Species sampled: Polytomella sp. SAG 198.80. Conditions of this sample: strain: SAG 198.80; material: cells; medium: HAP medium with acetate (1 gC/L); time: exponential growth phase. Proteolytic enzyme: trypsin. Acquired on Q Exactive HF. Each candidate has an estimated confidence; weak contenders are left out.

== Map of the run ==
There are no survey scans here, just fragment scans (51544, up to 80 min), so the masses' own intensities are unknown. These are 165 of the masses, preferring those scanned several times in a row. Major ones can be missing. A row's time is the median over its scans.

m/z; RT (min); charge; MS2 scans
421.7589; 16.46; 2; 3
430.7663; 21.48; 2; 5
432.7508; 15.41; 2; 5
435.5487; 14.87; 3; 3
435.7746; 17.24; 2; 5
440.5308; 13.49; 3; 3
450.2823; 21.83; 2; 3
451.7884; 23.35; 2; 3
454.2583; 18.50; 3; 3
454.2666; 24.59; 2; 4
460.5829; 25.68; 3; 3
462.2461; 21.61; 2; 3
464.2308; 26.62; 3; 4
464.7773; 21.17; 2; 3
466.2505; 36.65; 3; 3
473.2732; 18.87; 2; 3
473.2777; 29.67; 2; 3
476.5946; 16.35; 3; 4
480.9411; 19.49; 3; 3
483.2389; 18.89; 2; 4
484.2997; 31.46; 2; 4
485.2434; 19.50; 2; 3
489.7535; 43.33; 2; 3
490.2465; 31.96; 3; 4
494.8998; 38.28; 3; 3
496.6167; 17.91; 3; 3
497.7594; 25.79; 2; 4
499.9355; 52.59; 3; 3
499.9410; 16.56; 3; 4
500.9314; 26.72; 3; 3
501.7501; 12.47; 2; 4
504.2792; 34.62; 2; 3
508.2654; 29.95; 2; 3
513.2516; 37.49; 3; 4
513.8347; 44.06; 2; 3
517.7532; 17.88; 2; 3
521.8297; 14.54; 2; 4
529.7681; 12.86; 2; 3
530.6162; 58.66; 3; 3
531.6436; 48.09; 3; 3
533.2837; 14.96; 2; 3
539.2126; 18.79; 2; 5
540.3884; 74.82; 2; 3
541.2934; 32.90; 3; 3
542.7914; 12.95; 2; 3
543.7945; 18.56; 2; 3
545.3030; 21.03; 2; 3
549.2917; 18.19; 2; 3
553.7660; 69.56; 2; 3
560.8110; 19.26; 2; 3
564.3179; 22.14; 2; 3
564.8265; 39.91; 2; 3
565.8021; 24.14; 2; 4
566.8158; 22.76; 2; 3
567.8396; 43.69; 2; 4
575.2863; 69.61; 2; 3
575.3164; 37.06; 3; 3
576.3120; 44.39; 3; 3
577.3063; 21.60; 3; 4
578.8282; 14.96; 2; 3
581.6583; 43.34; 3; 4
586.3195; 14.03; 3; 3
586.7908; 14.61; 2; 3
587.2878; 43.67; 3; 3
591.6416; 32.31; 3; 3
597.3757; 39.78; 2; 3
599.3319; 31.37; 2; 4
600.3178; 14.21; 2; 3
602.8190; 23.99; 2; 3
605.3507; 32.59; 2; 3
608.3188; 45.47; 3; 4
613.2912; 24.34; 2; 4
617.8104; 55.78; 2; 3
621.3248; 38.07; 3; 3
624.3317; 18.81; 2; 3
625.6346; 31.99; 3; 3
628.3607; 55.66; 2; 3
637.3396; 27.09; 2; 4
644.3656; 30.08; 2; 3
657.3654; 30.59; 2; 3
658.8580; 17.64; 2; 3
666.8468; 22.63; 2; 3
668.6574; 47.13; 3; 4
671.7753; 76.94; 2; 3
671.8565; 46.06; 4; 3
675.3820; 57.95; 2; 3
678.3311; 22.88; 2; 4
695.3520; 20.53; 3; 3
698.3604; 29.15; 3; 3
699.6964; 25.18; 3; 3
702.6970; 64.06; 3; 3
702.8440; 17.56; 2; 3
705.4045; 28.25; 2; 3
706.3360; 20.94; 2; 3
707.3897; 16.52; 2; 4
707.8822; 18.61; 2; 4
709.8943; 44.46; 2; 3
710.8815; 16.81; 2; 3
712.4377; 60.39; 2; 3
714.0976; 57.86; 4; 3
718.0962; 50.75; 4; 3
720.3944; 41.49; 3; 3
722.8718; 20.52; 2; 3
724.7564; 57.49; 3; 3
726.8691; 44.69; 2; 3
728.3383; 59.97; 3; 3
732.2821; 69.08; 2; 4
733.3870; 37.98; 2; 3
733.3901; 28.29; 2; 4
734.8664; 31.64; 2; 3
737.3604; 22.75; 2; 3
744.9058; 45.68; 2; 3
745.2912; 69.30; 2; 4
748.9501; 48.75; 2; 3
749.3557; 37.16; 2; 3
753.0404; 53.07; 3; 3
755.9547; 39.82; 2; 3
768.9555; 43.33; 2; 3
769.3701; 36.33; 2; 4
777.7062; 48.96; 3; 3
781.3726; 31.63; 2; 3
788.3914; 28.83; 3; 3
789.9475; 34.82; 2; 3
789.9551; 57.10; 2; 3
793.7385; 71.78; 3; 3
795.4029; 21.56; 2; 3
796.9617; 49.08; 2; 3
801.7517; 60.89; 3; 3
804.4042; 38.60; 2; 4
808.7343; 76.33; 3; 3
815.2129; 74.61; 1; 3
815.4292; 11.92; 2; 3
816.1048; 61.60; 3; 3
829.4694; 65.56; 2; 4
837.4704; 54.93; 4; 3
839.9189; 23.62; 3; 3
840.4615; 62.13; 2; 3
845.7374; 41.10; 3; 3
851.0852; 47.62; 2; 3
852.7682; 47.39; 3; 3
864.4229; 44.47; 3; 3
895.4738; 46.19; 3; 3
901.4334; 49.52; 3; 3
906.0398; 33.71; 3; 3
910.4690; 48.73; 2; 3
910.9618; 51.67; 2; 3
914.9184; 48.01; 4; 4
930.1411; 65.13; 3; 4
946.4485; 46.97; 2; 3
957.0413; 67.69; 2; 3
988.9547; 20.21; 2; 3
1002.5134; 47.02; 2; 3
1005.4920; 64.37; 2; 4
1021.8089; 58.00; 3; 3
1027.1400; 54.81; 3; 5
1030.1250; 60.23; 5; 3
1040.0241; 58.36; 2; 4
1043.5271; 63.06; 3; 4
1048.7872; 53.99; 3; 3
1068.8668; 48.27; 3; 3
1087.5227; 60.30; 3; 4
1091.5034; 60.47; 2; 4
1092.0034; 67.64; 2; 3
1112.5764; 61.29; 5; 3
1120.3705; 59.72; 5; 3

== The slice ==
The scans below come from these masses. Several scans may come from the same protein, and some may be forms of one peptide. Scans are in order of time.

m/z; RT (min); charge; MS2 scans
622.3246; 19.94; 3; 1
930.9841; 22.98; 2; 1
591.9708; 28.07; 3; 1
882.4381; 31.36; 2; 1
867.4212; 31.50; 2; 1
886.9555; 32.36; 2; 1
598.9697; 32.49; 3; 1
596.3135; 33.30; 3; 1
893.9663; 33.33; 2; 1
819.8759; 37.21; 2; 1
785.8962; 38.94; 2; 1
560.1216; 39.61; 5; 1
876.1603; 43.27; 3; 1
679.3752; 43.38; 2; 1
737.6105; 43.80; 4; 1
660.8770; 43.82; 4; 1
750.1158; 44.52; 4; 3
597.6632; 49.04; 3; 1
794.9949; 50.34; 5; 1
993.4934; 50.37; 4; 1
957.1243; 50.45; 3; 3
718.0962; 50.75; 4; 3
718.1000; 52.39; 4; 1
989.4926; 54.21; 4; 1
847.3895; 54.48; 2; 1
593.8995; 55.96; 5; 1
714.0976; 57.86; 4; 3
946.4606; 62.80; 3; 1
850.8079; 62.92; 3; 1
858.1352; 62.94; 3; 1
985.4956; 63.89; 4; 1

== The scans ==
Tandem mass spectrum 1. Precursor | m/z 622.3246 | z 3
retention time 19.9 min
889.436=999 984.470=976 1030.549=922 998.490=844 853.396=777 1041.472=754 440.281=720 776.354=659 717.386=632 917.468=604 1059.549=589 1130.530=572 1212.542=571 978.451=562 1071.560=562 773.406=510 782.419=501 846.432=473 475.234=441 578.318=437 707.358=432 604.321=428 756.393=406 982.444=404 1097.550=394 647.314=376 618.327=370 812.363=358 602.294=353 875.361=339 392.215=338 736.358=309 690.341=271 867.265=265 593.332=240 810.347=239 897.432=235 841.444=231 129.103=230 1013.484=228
Hits:
1. KLGANHFVTW(kyn)ESVTSGK, tentative, 40%
Fragment ions: 998.490 = y9; 578.318 = y6; 707.358 = y7; 604.321 = b6-NH3; 1097.550 = y10; 392.215 = y4; 897.432 = y8; 129.103 = y1-H2O

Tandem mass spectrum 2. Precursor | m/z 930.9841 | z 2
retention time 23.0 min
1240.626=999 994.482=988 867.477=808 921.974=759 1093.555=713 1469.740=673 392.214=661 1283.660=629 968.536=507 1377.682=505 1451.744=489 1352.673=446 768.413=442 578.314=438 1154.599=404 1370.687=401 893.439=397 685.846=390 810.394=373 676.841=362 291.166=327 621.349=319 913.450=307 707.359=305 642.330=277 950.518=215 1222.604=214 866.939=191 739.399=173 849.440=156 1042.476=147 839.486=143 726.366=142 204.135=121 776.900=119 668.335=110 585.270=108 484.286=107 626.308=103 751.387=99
Hits:
1. KLGANHFVTWESVTSGK, firm, 99%
Fragment ions: 1240.626 = y11; 994.482 = y9; 867.477 = b8; 921.974 = parent-H2O^2; 1093.555 = y10; 1469.740 = b13; 392.214 = y4; 1283.660 = b11; 968.536 = b9; 1377.682 = y12; 1451.744 = b13-H2O; 1352.673 = b12-H2O; 768.413 = b7; 578.314 = y6; 1154.599 = b10; 1370.687 = b12; 893.439 = y8; 685.846 = b12^2; 810.394 = y15^2; 676.841 = b12-H2O^2; 291.166 = y3; 621.349 = b6; 707.359 = y7; 642.330 = b11^2; 950.518 = b9-H2O; 1222.604 = y11-H2O; 866.939 = y16^2; 839.486 = a8; 726.366 = b13-H2O^2; 204.135 = y2; 776.900 = b14-H2O^2; 484.286 = b5; 751.387 = b7-NH3

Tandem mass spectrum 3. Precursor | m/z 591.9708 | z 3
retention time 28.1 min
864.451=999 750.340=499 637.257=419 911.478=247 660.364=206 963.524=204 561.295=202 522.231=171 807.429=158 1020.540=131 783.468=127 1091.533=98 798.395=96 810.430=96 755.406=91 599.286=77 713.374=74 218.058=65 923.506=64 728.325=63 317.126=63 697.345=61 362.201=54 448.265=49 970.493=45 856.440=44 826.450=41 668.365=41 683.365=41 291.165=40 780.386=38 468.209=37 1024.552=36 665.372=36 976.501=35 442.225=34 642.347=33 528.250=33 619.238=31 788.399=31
Hits:
1. TPAGDKLDLILN(deam)C(cam)ASGK, firm, 99%
Fragment ions: 750.340 = y7; 637.257 = y6; 911.478 = b9; 522.231 = y5; 1091.533 = y10; 798.395 = b8; 362.201 = y4; 683.365 = b7; 291.165 = y3; 780.386 = b8-H2O; 1024.552 = b10; 976.501 = y9; 788.399 = y15^2

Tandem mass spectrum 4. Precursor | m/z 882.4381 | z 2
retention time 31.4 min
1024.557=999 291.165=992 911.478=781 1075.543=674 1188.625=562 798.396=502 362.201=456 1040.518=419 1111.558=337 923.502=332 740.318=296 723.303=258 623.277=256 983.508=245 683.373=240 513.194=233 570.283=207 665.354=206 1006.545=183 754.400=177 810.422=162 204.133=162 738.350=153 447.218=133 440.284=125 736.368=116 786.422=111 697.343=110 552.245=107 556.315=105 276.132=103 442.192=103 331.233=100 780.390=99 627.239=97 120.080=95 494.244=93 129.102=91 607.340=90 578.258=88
Compared with scan 3, this peptide measures about 10.03 Da lighter. Shared peaks include scan 3's b7, b8, b9, b10, y3 and y4. Moved by the same mass: that scan's y6 to 627.239, y7 to 740.318.
Hits:
1. TPAGDKLDLILNC(triox)ASGK, good, 90%
Fragment ions: 1024.557 = b10; 291.165 = y3; 911.478 = b9; 798.396 = b8; 362.201 = y4; 740.318 = y7; 723.303 = y7-NH3; 683.373 = b7; 513.194 = y5; 570.283 = b6; 665.354 = b7-H2O; 1006.545 = b10-H2O; 204.133 = y2; 442.192 = b5; 780.390 = b8-H2O; 627.239 = y6; 129.102 = y1-H2O

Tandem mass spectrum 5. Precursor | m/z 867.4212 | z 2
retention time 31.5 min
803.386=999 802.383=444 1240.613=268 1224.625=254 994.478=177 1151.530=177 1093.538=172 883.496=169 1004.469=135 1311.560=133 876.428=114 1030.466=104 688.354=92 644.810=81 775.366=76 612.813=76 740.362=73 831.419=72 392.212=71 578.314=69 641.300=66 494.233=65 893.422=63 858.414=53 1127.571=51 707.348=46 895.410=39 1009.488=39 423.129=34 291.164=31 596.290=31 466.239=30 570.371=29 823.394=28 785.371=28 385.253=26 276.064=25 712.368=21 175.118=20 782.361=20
Relative to scan 2, this peptide measures about 127.13 Da lighter. The peaks in common include that scan's y3, y4, y6, y7, y8, y9, y10 and y11. Shifted by that mass: that scan's b6 to 494.233 (b5 here), b7 to 641.300 (b6 here), b8 to 740.362 (b7 here).
Hits:
1. LGAN(deam)HFVTWESVTSGK, good, 95%
Fragment ions: 802.383 = y15-NH3^2; 1240.613 = y11; 994.478 = y9; 1093.538 = y10; 740.362 = b7; 392.212 = y4; 578.314 = y6; 641.300 = b6; 494.233 = b5; 893.422 = y8; 858.414 = parent-H2O^2; 707.348 = y7; 1009.488 = b9-H2O; 291.164 = y3; 466.239 = a5; 823.394 = b8-H2O; 785.371 = b15-H2O^2; 712.368 = a7; 782.361 = y14^2

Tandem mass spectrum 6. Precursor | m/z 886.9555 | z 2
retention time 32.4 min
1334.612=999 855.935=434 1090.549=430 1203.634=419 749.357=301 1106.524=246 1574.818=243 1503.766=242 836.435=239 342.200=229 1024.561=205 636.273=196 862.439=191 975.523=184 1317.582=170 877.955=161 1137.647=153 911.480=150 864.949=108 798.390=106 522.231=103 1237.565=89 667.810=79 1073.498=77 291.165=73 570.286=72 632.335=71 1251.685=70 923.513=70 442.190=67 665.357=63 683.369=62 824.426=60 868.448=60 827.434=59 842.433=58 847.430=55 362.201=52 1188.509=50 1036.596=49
Compared with scan 3, the neutral mass is about 0.99 Da lighter. Recurring here: scan 3's b7, b8, b9, b10, y3, y4 and y5. Shifted by that mass: scan 3's y6 to 636.273, y7 to 749.357, y9 to 975.523, y10 to 1090.549.
Hits:
1. TPAGDKLDLILNC(cam)ASGK, firm, 99%
Fragment ions: 1090.549 = y10; 1203.634 = y11; 749.357 = y7; 1574.818 = y15; 1503.766 = y14; 836.435 = y16^2; 342.200 = int. LDL; 1024.561 = b10; 636.273 = y6; 862.439 = y8; 975.523 = y9; 877.955 = parent-H2O^2; 1137.647 = b11; 911.480 = b9; 798.390 = b8; 522.231 = y5; 291.165 = y3; 570.286 = b6; 1251.685 = b12; 442.190 = b5; 665.357 = b7-H2O; 683.369 = b7; 827.434 = y16-H2O^2; 362.201 = y4

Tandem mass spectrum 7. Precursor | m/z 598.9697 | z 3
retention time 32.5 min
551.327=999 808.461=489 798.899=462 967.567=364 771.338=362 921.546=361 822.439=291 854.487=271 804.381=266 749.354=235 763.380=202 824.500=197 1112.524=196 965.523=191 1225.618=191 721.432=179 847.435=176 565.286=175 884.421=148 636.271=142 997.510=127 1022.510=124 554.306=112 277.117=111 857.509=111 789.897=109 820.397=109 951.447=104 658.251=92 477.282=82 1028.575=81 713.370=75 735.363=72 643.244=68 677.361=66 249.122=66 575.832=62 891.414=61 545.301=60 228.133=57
Hits: unassigned

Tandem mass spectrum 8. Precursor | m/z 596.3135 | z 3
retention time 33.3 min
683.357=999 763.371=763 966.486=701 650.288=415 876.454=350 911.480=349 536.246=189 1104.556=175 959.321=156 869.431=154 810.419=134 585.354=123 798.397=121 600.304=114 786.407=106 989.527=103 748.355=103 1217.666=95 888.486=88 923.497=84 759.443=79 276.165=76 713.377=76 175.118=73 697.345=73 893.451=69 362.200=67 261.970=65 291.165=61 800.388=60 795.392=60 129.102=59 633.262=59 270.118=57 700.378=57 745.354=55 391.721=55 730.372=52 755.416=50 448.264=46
Against scan 6, the neutral mass is about 14.02 Da heavier. The peaks in common include scan 6's b7, b8, b9, y3 and y4. Moved by the same mass: scan 6's y5 to 536.246, y6 to 650.288, y7 to 763.371, y8 to 876.454, y9 to 989.527.
Hits:
1. TPAGDKLDLILNC(pam)ASGK, good, 90%
Fragment ions: 683.357 = b7; 763.371 = y7; 650.288 = y6; 876.454 = y8; 911.480 = b9; 536.246 = y5; 1104.556 = y10; 798.397 = b8; 786.407 = y15-NH3^2; 989.527 = y9; 1217.666 = y11; 713.377 = b13^2; 893.451 = b9-H2O; 362.200 = y4; 291.165 = y3; 129.102 = y1-H2O; 633.262 = y6-NH3; 745.354 = y7-H2O

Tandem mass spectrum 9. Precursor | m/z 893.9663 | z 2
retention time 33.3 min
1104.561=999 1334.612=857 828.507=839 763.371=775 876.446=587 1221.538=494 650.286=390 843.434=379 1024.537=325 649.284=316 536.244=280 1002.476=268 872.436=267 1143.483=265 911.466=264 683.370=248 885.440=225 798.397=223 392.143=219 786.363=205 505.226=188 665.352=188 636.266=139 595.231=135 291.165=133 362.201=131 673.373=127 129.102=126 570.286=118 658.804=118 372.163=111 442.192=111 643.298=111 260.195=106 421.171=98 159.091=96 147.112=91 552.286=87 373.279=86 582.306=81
Same neutral mass as scan 8, at another charge and at about the same time. Shared peaks include that scan's b9, y3, y4, y5, y6, y7, y8 and y10.
Hits:
1. TPAGDKLDLILNC(pam)ASGK, good, 90%
Fragment ions: 1104.561 = y10; 763.371 = y7; 876.446 = y8; 650.286 = y6; 843.434 = y16^2; 536.244 = y5; 911.466 = b9; 683.370 = b7; 885.440 = parent-NH3^2; 798.397 = b8; 665.352 = b7-H2O; 291.165 = y3; 362.201 = y4; 673.373 = y12^2; 129.102 = y1-H2O; 570.286 = b6; 442.192 = b5; 147.112 = y1; 552.286 = b6-H2O

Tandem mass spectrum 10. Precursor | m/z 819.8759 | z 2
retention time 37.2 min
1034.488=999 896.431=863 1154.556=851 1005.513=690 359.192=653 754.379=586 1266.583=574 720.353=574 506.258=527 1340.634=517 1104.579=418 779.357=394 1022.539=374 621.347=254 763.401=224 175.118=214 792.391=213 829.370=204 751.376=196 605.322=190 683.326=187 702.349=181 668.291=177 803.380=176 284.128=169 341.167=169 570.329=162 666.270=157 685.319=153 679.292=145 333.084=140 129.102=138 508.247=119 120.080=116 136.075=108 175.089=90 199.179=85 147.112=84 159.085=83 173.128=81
Hits:
1. AMGC(cam)DVTAIDVFPDK, firm, 99%
Fragment ions: 1005.513 = y9; 359.192 = y3; 720.353 = y6; 506.258 = y4; 1104.579 = y10; 605.322 = y5; 702.349 = y6-H2O; 333.084 = int. GC(cam)D; 129.102 = y1-H2O; 120.080 = imm F; 175.089 = a2; 147.112 = y1

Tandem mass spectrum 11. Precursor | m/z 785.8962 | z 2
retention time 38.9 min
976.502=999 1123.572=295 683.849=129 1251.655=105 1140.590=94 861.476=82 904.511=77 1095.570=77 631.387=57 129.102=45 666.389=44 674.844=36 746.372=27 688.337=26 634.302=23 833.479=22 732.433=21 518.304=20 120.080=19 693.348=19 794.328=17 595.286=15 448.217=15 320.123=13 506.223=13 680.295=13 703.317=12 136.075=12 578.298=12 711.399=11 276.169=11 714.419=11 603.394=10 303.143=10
Hits:
1. YRVVLTEDFKDW, firm, 99%
Fragment ions: 976.502 = b8; 1123.572 = b9; 683.849 = b11^2; 1251.655 = b10; 861.476 = b7; 1095.570 = a9; 631.387 = b5; 674.844 = b11-H2O^2; 833.479 = a7; 732.433 = b6; 518.304 = b4; 120.080 = imm F; 595.286 = y4; 448.217 = y3; 320.123 = y2; 506.223 = int. DFKD; 136.075 = imm Y; 276.169 = int. FK; 714.419 = b6-H2O; 603.394 = a5; 303.143 = b2-NH3

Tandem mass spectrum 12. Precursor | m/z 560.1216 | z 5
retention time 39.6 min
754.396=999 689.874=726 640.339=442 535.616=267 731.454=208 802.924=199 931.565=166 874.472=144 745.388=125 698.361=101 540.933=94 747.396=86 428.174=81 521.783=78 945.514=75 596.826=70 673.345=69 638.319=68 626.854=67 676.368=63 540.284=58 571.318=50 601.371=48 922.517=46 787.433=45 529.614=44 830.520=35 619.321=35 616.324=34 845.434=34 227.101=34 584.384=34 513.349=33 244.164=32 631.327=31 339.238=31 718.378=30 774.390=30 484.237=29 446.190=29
Hits:
1. VPPTLK(me)PEHAAPLLC(cam)AGVTVFAPLKR, speculative, 15%
2. VPPTLKPE(me)HAAPLLC(cam)AGVTVFAPLKR, speculative, 15%
Fragment ions under the best match: 731.454 = y6; 931.565 = y8; 626.854 = b12^2; 830.520 = y7; 584.384 = y5; 513.349 = y4

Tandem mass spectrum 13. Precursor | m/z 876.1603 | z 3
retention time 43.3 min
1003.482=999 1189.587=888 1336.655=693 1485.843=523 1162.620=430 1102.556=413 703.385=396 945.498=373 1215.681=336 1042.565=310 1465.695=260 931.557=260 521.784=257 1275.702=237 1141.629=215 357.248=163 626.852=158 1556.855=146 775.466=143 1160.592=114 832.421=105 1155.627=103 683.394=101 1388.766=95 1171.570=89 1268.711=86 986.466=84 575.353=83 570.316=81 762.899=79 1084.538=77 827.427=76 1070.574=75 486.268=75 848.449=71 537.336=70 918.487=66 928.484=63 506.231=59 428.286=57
Hits:
1. VPPTLKPEHAAPLLC(cam)AGVTVFAPLK, good, 90%
Fragment ions: 1485.843 = y14; 1162.620 = y11; 1215.681 = y23^2; 931.557 = y9; 1275.702 = y12; 1141.629 = b11; 357.248 = y3; 775.466 = y7; 575.353 = y5; 537.336 = int. PPTLK; 506.231 = int. PEHAA; 428.286 = y4
Likely also present: TALEFSVGNEPLGNFR, charge 2, m/z 875.94; its peaks: 703.385 = y6; 1102.556 = y10; 1189.587 = y11; 1336.655 = y12; 1465.695 = y13

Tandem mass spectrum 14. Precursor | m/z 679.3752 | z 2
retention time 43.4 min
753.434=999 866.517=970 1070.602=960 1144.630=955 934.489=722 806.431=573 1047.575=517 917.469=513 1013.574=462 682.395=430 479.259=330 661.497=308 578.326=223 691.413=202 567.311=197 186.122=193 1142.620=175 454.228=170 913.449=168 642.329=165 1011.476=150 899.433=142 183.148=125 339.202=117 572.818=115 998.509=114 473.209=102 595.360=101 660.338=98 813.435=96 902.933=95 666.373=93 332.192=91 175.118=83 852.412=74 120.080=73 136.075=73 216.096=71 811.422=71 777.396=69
Hits:
1. NVPLQDLVFGQK, firm, 99%
Fragment ions: 1144.630 = y10; 934.489 = y8; 806.431 = y7; 1047.575 = y9; 917.469 = y8-NH3; 479.259 = y4; 578.326 = y5; 691.413 = y6; 567.311 = int. PLQDL; 186.122 = a2; 454.228 = int. PLQD; 339.202 = int. PLQ; 572.818 = y10^2; 666.373 = int. PLQDLV; 332.192 = y3; 120.080 = imm F

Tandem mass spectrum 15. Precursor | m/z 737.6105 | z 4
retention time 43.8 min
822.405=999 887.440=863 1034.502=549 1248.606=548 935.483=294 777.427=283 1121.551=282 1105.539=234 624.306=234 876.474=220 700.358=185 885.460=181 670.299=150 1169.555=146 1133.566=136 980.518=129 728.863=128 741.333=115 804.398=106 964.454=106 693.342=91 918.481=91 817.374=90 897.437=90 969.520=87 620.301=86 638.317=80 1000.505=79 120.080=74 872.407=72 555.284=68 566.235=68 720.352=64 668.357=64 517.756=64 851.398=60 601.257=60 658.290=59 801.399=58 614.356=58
Hits:
1. LAIQFAHAMGC(cam)DVTAIDVFPDKEAEAK, tentative, 60%
Fragment ions: 887.440 = y8; 1034.502 = y9; 1248.606 = y11; 670.299 = int. PDKEAE; 1133.566 = y10; 120.080 = imm F; 517.756 = y9^2; 658.290 = b12^2

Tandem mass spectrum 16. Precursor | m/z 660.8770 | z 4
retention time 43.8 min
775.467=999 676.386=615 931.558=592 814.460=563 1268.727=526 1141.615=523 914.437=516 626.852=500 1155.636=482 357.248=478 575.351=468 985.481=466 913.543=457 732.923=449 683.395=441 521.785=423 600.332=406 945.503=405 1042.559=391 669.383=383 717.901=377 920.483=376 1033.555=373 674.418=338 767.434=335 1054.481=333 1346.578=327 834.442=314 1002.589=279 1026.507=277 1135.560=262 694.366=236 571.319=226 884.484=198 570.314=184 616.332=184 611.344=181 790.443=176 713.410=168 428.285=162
Hits:
1. VPPTLK(me)PEHAAPLLC(cam)AGVTVFAPLK, speculative, 15%
2. VPPTLKPE(me)HAAPLLC(cam)AGVTVFAPLK, speculative, 15%
Fragment ions under the best match: 775.467 = y7; 931.558 = y9; 814.460 = y16^2; 626.852 = b12^2; 1155.636 = b11; 357.248 = y3; 575.351 = y5; 913.543 = y9-H2O; 683.395 = b13^2; 674.418 = y6; 1002.589 = y10; 428.285 = y4

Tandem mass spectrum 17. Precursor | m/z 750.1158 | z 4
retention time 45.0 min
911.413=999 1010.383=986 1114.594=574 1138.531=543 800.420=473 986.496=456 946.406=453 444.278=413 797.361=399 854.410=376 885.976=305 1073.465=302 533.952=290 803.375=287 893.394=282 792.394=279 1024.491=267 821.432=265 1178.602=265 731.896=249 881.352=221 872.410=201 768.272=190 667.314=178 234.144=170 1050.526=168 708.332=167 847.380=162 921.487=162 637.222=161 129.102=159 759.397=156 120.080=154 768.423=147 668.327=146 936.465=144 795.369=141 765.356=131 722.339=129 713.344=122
Hits:
1. KDM(ox)MDMLEFAGLHGVKPM(ox)IETFPLSK, tentative, 45%
2. KDMM(ox)DMLEFAGLHGVKPM(ox)IETFPLSK, tentative, 40%
3. KDMMDM(ox)LEFAGLHGVKPM(ox)IETFPLSK, speculative, 5%
Fragment ions under the best match: 1010.383 = b8; 800.420 = y14^2; 444.278 = y4; 533.952 = y14^3; 821.432 = y7; 1178.602 = y10; 731.896 = y13^2; 881.352 = b7; 768.272 = b6; 234.144 = y2; 1050.526 = y19-NH3^2; 637.222 = b5; 129.102 = y1-H2O; 120.080 = imm F; 768.423 = y14-CH4SO^2

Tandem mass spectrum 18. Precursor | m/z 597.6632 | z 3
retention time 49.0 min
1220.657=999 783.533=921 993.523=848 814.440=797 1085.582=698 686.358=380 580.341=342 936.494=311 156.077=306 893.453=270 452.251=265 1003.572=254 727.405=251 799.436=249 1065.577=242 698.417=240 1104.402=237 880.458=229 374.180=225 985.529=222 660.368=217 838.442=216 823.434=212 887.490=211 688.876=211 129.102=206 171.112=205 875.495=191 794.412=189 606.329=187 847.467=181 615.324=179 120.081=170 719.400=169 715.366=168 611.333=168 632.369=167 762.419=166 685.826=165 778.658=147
Hits:
1. VAIMGVGGLGHLAIQFAH, firm, 99%
Fragment ions: 1220.657 = y12; 993.523 = y9; 686.358 = y6; 936.494 = y8; 156.077 = y1; 799.436 = y7; 374.180 = y3; 660.368 = y13^2; 688.876 = y14^2; 171.112 = b2; 615.324 = y5; 120.081 = imm F

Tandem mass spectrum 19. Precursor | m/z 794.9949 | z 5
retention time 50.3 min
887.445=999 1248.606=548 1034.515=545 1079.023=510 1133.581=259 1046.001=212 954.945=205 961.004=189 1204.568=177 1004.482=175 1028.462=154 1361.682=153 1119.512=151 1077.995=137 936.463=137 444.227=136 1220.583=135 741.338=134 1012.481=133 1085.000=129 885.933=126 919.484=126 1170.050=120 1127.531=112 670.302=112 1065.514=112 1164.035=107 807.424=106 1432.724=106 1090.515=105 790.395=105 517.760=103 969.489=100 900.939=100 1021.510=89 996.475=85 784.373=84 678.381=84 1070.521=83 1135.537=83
Hits:
1. VAIM(ox)GVGGLGHLAIQFAHAM(ox)GC(cam)DVTAIDVFPDKEAEAK, tentative, 60%
Fragment ions: 887.445 = y8; 1248.606 = y11; 1034.515 = y9; 1133.581 = y10; 1361.682 = y12; 444.227 = y8^2; 1170.050 = b23^2; 670.302 = int. PDKEAE; 1432.724 = y13; 790.395 = y7; 517.760 = y9^2

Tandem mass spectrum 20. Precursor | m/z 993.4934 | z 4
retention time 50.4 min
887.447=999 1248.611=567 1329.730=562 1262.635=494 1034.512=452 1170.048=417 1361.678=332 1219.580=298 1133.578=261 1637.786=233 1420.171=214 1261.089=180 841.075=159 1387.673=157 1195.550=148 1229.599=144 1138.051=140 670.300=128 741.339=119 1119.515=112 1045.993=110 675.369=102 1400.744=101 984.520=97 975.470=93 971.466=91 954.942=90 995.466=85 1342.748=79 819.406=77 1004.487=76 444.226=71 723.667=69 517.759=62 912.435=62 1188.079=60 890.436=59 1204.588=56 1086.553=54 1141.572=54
Hits:
1. VAIM(ox)GVGGLGHLAIQFAHAM(ox)GC(cam)DVTAIDVFPDKEAEAK, tentative, 60%
Fragment ions: 887.447 = y8; 1248.611 = y11; 1034.512 = y9; 1170.048 = b23^2; 1361.678 = y12; 1219.580 = b24^2; 1133.578 = y10; 1261.089 = b25-H2O^2; 670.300 = int. PDKEAE; 675.369 = y6; 444.226 = y8^2; 517.759 = y9^2

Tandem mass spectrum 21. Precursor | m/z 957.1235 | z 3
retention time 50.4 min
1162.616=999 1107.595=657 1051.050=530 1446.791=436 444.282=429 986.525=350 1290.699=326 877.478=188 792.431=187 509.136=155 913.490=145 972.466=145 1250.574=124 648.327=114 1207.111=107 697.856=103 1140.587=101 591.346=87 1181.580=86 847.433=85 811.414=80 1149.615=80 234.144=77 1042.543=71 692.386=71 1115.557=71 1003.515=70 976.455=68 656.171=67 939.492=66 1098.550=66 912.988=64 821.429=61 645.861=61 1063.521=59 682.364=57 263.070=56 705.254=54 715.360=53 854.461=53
Hits:
1. DM(ox)MDM(ox)LEFAGLHGVKPMIETFPLSK, fair, 65%
2. DMM(ox)DM(ox)LEFAGLHGVKPMIETFPLSK, speculative, 25%
3. DM(ox)M(ox)DMLEFAGLHGVKPMIETFPLSK, speculative, 5%
Fragment ions under the best match: 1162.616 = y10; 1107.595 = y20^2; 1051.050 = y19^2; 1446.791 = y13; 444.282 = y4; 986.525 = y18^2; 1290.699 = y11; 877.478 = y16^2; 792.431 = y14^2; 509.136 = b4; 591.346 = y5; 234.144 = y2; 1042.543 = y19-NH3^2; 692.386 = y6; 656.171 = b5; 912.988 = y17^2; 821.429 = y7; 645.861 = y11^2; 263.070 = b2; 705.254 = b6-CH4SO

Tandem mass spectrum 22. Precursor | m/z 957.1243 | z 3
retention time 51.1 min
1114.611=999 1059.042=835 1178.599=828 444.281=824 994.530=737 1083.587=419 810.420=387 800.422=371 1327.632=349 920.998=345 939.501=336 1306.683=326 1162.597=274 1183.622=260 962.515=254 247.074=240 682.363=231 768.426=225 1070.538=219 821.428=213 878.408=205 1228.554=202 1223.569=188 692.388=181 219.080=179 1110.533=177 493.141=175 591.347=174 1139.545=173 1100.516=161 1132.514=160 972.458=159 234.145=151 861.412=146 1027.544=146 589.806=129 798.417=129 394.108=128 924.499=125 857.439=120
Hits:
1. DMMDM(ox)LEFAGLHGVKPM(ox)IETFPLSK, tentative, 60%
2. DMM(ox)DMLEFAGLHGVKPM(ox)IETFPLSK, tentative, 40%
Fragment ions under the best match: 1114.611 = y10-CH4SO; 1059.042 = y19^2; 1178.599 = y10; 444.281 = y4; 994.530 = y18^2; 800.422 = y14^2; 920.998 = y17^2; 1306.683 = y11; 247.074 = b2; 768.426 = y14-CH4SO^2; 821.428 = y7; 692.388 = y6; 219.080 = a2; 493.141 = b4; 591.347 = y5; 234.145 = y2; 589.806 = y10^2; 394.108 = int. MDM(ox)

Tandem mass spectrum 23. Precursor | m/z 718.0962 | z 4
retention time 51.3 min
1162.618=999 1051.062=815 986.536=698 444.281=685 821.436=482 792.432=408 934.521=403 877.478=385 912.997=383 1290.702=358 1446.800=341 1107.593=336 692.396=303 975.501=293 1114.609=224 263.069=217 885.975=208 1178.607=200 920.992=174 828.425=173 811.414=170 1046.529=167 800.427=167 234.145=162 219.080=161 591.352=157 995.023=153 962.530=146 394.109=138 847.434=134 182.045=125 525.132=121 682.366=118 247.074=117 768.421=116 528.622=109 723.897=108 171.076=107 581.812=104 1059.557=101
Hits:
1. DM(ox)M(ox)DMLEFAGLHGVKPMIETFPLSK, tentative, 60%
2. DM(ox)MDM(ox)LEFAGLHGVKPMIETFPLSK, speculative, 20%
3. DMM(ox)DM(ox)LEFAGLHGVKPMIETFPLSK, speculative, 15%
Fragment ions under the best match: 1162.618 = y10; 1051.062 = y19^2; 986.536 = y18^2; 444.281 = y4; 821.436 = y7; 792.432 = y14^2; 934.521 = y8; 877.478 = y16^2; 912.997 = y17^2; 1290.702 = y11; 1446.800 = y13; 1107.593 = y20^2; 692.396 = y6; 263.069 = b2; 234.145 = y2; 219.080 = int. DM-CO; 591.352 = y5; 394.109 = int. M(ox)DM; 525.132 = b4; 247.074 = int. DM; 528.622 = y14^3; 723.897 = y13^2; 581.812 = y10^2

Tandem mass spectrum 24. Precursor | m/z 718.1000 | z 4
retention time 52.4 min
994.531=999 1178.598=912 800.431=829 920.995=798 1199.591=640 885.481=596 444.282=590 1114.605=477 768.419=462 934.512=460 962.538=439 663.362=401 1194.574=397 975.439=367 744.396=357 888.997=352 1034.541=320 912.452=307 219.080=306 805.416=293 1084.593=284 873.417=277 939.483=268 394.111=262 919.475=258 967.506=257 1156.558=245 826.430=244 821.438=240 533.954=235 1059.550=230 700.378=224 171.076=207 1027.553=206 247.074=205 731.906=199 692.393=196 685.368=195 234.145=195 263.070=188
Hits:
1. DMM(ox)DMLEFAGLHGVKPM(ox)IETFPLSK, tentative, 60%
2. DM(ox)MDMLEFAGLHGVKPM(ox)IETFPLSK, speculative, 25%
3. DMMDM(ox)LEFAGLHGVKPM(ox)IETFPLSK, speculative, 10%
Fragment ions under the best match: 994.531 = y18^2; 1178.598 = y10; 800.431 = y14^2; 920.995 = y17^2; 885.481 = y16^2; 444.282 = y4; 1114.605 = y10-CH4SO; 934.512 = y8; 962.538 = y18-CH4SO^2; 663.362 = y18^3; 888.997 = y17-CH4SO^2; 219.080 = a2; 394.111 = b3; 821.438 = y7; 533.954 = y14^3; 247.074 = b2; 731.906 = y13^2; 692.393 = y6; 234.145 = y2; 263.070 = int. M(ox)D

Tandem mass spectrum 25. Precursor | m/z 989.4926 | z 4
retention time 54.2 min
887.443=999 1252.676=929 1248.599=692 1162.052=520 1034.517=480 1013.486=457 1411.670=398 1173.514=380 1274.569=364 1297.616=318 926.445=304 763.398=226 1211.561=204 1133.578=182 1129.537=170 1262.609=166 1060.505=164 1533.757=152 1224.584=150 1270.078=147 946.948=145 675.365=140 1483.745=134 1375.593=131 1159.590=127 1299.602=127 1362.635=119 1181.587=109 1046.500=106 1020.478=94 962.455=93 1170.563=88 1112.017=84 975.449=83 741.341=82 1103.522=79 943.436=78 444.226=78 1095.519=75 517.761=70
Hits:
1. VAIMGVGGLGHLAIQFAHAM(ox)GC(cam)DVTAIDVFPDKEAEAK, speculative, 30%
2. VAIM(ox)GVGGLGHLAIQFAHAMGC(cam)DVTAIDVFPDKEAEAK, speculative, 25%
Fragment ions under the best match: 887.443 = y8; 1248.599 = y11; 1162.052 = b23^2; 1034.517 = y9; 1411.670 = b28^2; 1297.616 = b26^2; 1133.578 = y10; 1533.757 = y14; 1224.584 = y35^3; 675.365 = y6; 444.226 = y8^2; 1095.519 = b22-H2O^2; 517.761 = y9^2

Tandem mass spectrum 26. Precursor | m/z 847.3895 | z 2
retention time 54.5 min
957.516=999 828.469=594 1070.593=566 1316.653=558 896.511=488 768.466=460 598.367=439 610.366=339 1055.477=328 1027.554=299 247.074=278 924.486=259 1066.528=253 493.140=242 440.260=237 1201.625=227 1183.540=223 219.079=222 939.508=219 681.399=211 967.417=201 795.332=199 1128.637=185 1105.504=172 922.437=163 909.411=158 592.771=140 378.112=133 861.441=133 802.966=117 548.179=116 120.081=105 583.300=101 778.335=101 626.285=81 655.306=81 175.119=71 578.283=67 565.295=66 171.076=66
Hits:
1. DMMDMLEFAGLHGVK, firm, 99%
Fragment ions: 957.516 = y9; 828.469 = y8; 1070.593 = y10; 1316.653 = y12; 610.366 = y6; 247.074 = b2; 493.140 = b4; 440.260 = y4; 1201.625 = y11; 219.079 = a2; 939.508 = y9-H2O; 681.399 = y7; 378.112 = b3; 120.081 = imm F

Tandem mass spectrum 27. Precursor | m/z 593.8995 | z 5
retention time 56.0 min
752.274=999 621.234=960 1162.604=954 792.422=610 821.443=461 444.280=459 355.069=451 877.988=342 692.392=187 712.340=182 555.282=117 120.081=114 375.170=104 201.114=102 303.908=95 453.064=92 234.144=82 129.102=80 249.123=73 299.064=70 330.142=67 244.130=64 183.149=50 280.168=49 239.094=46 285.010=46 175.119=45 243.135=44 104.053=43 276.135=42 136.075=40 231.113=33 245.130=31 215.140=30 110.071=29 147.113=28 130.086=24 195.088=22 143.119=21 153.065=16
Hits:
1. KDMMDMLEFAGLHGVKPMIETFPLSK, good, 90%
Fragment ions: 752.274 = b6; 621.234 = b5; 1162.604 = y10; 792.422 = y14^2; 821.443 = y7; 444.280 = y4; 692.392 = y6; 120.081 = imm F; 375.170 = b3; 234.144 = y2; 129.102 = y1-H2O; 249.123 = int. TF; 244.130 = b2; 243.135 = int. LE; 104.053 = imm M; 276.135 = int. FAG; 231.113 = int. TF-H2O; 245.130 = int. ML; 215.140 = int. LE-CO; 110.071 = imm H; 147.113 = y1; 130.086 = y1-NH3; 195.088 = int. HG

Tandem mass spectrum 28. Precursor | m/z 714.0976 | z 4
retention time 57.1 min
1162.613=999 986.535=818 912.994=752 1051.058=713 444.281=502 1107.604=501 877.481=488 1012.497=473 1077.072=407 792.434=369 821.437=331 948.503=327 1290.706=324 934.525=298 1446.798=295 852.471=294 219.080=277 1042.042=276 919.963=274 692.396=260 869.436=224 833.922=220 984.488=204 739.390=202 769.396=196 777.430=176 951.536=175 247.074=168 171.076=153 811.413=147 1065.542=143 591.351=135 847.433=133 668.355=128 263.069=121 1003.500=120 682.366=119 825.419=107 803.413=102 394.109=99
Relative to scan 27, this peptide measures about 112.10 Da lighter. Shared peaks include that scan's y4, y6, y7, y10 and y14^2.
Hits:
1. DMM(ox)DMLEFAGLHGVKPMIETFPLSK, tentative, 60%
2. DM(ox)MDMLEFAGLHGVKPMIETFPLSK, speculative, 35%
3. DMMDM(ox)LEFAGLHGVKPMIETFPLSK, speculative, 5%
Fragment ions under the best match: 1162.613 = y10; 986.535 = y18^2; 912.994 = y17^2; 1051.058 = y19^2; 444.281 = y4; 1107.604 = y20^2; 877.481 = y16^2; 792.434 = y14^2; 821.437 = y7; 1290.706 = y11; 934.525 = y8; 1446.798 = y13; 219.080 = a2; 1042.042 = y19-H2O^2; 692.396 = y6; 247.074 = b2; 591.351 = y5; 263.069 = int. M(ox)D; 394.109 = b3

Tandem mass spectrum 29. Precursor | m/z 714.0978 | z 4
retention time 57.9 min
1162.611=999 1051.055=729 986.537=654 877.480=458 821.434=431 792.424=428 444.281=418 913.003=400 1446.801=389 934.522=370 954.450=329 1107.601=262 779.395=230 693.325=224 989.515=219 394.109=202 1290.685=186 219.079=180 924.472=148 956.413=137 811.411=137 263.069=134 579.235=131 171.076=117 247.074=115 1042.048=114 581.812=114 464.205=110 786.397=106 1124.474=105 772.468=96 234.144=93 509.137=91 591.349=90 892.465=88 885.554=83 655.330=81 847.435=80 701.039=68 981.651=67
Against scan 27, the neutral mass is about 112.10 Da lighter. Recurring here: that scan's y2, y4, y7, y10 and y14^2. Shifted by that mass: that scan's b3 to 263.069 (b2 here), b5 to 509.137 (b4 here).
Hits:
1. DM(ox)MDMLEFAGLHGVKPMIETFPLSK, fair, 70%
2. DMM(ox)DMLEFAGLHGVKPMIETFPLSK, speculative, 30%
Fragment ions under the best match: 1162.611 = y10; 1051.055 = y19^2; 986.537 = y18^2; 877.480 = y16^2; 821.434 = y7; 792.424 = y14^2; 444.281 = y4; 913.003 = y17^2; 1446.801 = y13; 934.522 = y8; 1107.601 = y20^2; 394.109 = b3; 219.079 = int. MD-CO; 263.069 = b2; 247.074 = int. MD; 1042.048 = y19-H2O^2; 581.812 = y10^2; 234.144 = y2; 509.137 = b4; 591.349 = y5; 701.039 = y19^3

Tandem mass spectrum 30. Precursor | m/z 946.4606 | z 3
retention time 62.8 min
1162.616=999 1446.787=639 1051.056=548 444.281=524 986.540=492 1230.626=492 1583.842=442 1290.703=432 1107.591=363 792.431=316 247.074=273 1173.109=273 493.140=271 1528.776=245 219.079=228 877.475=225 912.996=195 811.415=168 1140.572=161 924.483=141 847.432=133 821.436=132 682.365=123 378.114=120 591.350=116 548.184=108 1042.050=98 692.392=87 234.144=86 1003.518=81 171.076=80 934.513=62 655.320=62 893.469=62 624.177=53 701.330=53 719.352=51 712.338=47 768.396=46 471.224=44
Compared with scan 27, this peptide measures about 128.10 Da lighter. Shared peaks include scan 27's y2, y4, y6, y7, y10 and y14^2. Shifted by that mass: scan 27's b3 to 247.074 (b2 here), b5 to 493.140 (b4 here), b6 to 624.177 (b5 here).
Hits:
1. DMMDMLEFAGLHGVKPMIETFPLSK, firm, 99%
Fragment ions: 1162.616 = y10; 1446.787 = y13; 1051.056 = y19^2; 444.281 = y4; 986.540 = y18^2; 1230.626 = y22^2; 1583.842 = y14; 1290.703 = y11; 1107.591 = y20^2; 792.431 = y14^2; 247.074 = b2; 1173.109 = y21^2; 493.140 = b4; 219.079 = a2; 877.475 = y16^2; 912.996 = y17^2; 821.436 = y7; 378.114 = b3; 591.350 = y5; 1042.050 = y19-H2O^2; 692.392 = y6; 234.144 = y2; 934.513 = y8; 624.177 = b5; 471.224 = int. PMIE

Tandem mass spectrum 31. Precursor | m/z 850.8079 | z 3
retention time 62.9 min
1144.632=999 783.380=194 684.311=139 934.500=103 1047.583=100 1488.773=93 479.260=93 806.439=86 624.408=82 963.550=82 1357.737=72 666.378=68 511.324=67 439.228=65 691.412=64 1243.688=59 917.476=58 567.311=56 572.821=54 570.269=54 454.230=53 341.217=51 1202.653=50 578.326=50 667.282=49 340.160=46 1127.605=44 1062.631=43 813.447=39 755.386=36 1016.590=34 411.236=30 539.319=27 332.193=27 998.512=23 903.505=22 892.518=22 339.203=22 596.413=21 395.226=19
Compared with scan 14, this peptide measures about 1192.67 Da heavier. Shared peaks include scan 14's y4, y5, y6, y7, y8, y9, y10 and y10^2.
Hits:
1. LVQIGIPGGGAVMNVPLQDLVFGQK, firm, 99%
Fragment ions: 1144.632 = y10; 934.500 = y8; 1047.583 = y9; 1488.773 = y13; 479.260 = y4; 806.439 = y7; 624.408 = b6; 963.550 = b11; 1357.737 = y12; 666.378 = int. PLQDLV; 511.324 = b5; 439.228 = int. PGGGAV; 691.412 = y6; 1243.688 = y11; 917.476 = y8-NH3; 567.311 = int. PLQDL; 572.821 = y10^2; 454.230 = int. PLQD; 341.217 = b3; 578.326 = y5; 340.160 = int. PGGGA; 1127.605 = y10-NH3; 1062.631 = b12; 332.193 = y3; 892.518 = b10; 339.203 = int. PLQ; 596.413 = a6

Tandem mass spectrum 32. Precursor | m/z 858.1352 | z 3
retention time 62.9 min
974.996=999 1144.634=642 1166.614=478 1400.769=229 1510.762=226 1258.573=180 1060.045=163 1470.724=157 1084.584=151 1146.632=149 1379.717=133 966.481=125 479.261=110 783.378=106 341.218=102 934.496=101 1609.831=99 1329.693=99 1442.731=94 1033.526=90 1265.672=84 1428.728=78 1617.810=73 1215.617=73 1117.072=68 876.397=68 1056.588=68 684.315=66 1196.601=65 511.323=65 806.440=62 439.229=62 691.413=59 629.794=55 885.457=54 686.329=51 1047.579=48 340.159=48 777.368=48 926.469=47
Hits: unknown

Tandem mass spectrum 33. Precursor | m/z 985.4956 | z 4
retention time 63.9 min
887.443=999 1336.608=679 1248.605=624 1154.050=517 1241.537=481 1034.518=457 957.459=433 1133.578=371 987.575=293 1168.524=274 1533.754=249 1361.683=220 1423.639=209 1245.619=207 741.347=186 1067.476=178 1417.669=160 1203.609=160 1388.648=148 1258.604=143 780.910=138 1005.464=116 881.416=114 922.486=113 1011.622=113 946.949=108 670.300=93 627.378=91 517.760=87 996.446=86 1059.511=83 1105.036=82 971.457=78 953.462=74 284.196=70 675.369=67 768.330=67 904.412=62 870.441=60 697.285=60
Hits:
1. VAIMGVGGLGHLAIQFAHAMGC(cam)DVTAIDVFPDKEAEAK, good, 90%
Fragment ions: 887.443 = y8; 1248.605 = y11; 1154.050 = b23^2; 1034.518 = y9; 1133.578 = y10; 1533.754 = y14; 1361.683 = y12; 1245.619 = b25-NH3^2; 1417.669 = y26^2; 1203.609 = b24^2; 922.486 = b19^2; 670.300 = int. PDKEAE; 517.760 = y9^2; 284.196 = b3; 675.369 = y6

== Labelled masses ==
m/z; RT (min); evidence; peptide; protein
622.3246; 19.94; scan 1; KLGANHFVTW(kyn)ESVTSGK (only a guess); Enoyl reductase (ER) domain-containing protein (A0A7S0VAU5), if the peptide is right
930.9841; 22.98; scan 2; KLGANHFVTWESVTSGK; Enoyl reductase (ER) domain-containing protein (A0A7S0VAU5)
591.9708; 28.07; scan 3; TPAGDKLDLILN(deam)C(cam)ASGK; Enoyl reductase (ER) domain-containing protein (A0A7S0VAU5)
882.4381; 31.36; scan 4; TPAGDKLDLILNC(triox)ASGK; Enoyl reductase (ER) domain-containing protein (A0A7S0VAU5)
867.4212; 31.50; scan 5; LGAN(deam)HFVTWESVTSGK; Enoyl reductase (ER) domain-containing protein (A0A7S0VAU5)
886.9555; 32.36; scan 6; TPAGDKLDLILNC(cam)ASGK; Enoyl reductase (ER) domain-containing protein (A0A7S0VAU5)
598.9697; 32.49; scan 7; unknown; -
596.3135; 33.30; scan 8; TPAGDKLDLILNC(pam)ASGK; Enoyl reductase (ER) domain-containing protein (A0A7S0VAU5)
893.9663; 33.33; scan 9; TPAGDKLDLILNC(pam)ASGK; Enoyl reductase (ER) domain-containing protein (A0A7S0VAU5)
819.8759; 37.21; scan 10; AMGC(cam)DVTAIDVFPDK; Enoyl reductase (ER) domain-containing protein (A0A7S0VAU5)
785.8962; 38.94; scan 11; YRVVLTEDFKDW; Enoyl reductase (ER) domain-containing protein (A0A7S0VAU5)
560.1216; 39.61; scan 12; VPPTLK(me)PEHAAPLLC(cam)AGVTVFAPLKR (only a guess); Enoyl reductase (ER) domain-containing protein (A0A7S0VAU5), if the peptide is right
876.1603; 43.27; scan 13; VPPTLKPEHAAPLLC(cam)AGVTVFAPLK; Enoyl reductase (ER) domain-containing protein (A0A7S0VAU5)
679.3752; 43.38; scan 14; NVPLQDLVFGQK; Enoyl reductase (ER) domain-containing protein (A0A7S0VAU5)
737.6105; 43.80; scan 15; LAIQFAHAMGC(cam)DVTAIDVFPDKEAEAK (uncertain); Enoyl reductase (ER) domain-containing protein (A0A7S0VAU5), if the peptide is right
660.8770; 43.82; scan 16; VPPTLK(me)PEHAAPLLC(cam)AGVTVFAPLK (only a guess); Enoyl reductase (ER) domain-containing protein (A0A7S0VAU5), if the peptide is right
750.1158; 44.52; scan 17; KDM(ox)MDMLEFAGLHGVKPM(ox)IETFPLSK (site uncertain); Enoyl reductase (ER) domain-containing protein (A0A7S0VAU5)
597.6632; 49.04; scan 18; VAIMGVGGLGHLAIQFAH; Enoyl reductase (ER) domain-containing protein (A0A7S0VAU5)
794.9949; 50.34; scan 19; VAIM(ox)GVGGLGHLAIQFAHAM(ox)GC(cam)DVTAIDVFPDKEAEAK (uncertain); Enoyl reductase (ER) domain-containing protein (A0A7S0VAU5), if the peptide is right
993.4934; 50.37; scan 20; VAIM(ox)GVGGLGHLAIQFAHAM(ox)GC(cam)DVTAIDVFPDKEAEAK (uncertain); Enoyl reductase (ER) domain-containing protein (A0A7S0VAU5), if the peptide is right
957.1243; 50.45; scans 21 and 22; DM(ox)MDM(ox)LEFAGLHGVKPMIETFPLSK (site uncertain); Enoyl reductase (ER) domain-containing protein (A0A7S0VAU5)
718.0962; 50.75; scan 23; DM(ox)M(ox)DMLEFAGLHGVKPMIETFPLSK (site uncertain); Enoyl reductase (ER) domain-containing protein (A0A7S0VAU5)
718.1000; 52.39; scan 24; DMM(ox)DMLEFAGLHGVKPM(ox)IETFPLSK (site uncertain); Enoyl reductase (ER) domain-containing protein (A0A7S0VAU5)
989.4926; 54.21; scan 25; VAIMGVGGLGHLAIQFAHAM(ox)GC(cam)DVTAIDVFPDKEAEAK (only a guess); Enoyl reductase (ER) domain-containing protein (A0A7S0VAU5), if the peptide is right
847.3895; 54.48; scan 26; DMMDMLEFAGLHGVK; Enoyl reductase (ER) domain-containing protein (A0A7S0VAU5)
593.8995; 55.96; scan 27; KDMMDMLEFAGLHGVKPMIETFPLSK; Enoyl reductase (ER) domain-containing protein (A0A7S0VAU5)
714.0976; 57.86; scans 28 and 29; DM(ox)MDMLEFAGLHGVKPMIETFPLSK (site uncertain); Enoyl reductase (ER) domain-containing protein (A0A7S0VAU5)
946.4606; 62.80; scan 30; DMMDMLEFAGLHGVKPMIETFPLSK; Enoyl reductase (ER) domain-containing protein (A0A7S0VAU5)
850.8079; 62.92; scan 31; LVQIGIPGGGAVMNVPLQDLVFGQK; Enoyl reductase (ER) domain-containing protein (A0A7S0VAU5)
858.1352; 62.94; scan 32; unknown; -
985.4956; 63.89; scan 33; VAIMGVGGLGHLAIQFAHAMGC(cam)DVTAIDVFPDKEAEAK; Enoyl reductase (ER) domain-containing protein (A0A7S0VAU5)

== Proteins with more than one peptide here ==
- Scans 2, 3, 4, 5, 6, 8, 9, 10, 11, 13, 14, 17, 18, 21, 22, 23, 24, 26, 27, 28, 29, 30, 31 and 33: 13 peptides of Enoyl reductase (ER) domain-containing protein (PPAR00522_LOCUS15430, A0A7S0VAU5, Polytomella parva). These scans cover residues 218-242, 252-323, 339-363, 374-399 and 414-425 of its 425 residues. Scans 1, 12, 15, 16, 19, 20 and 25 may belong here too.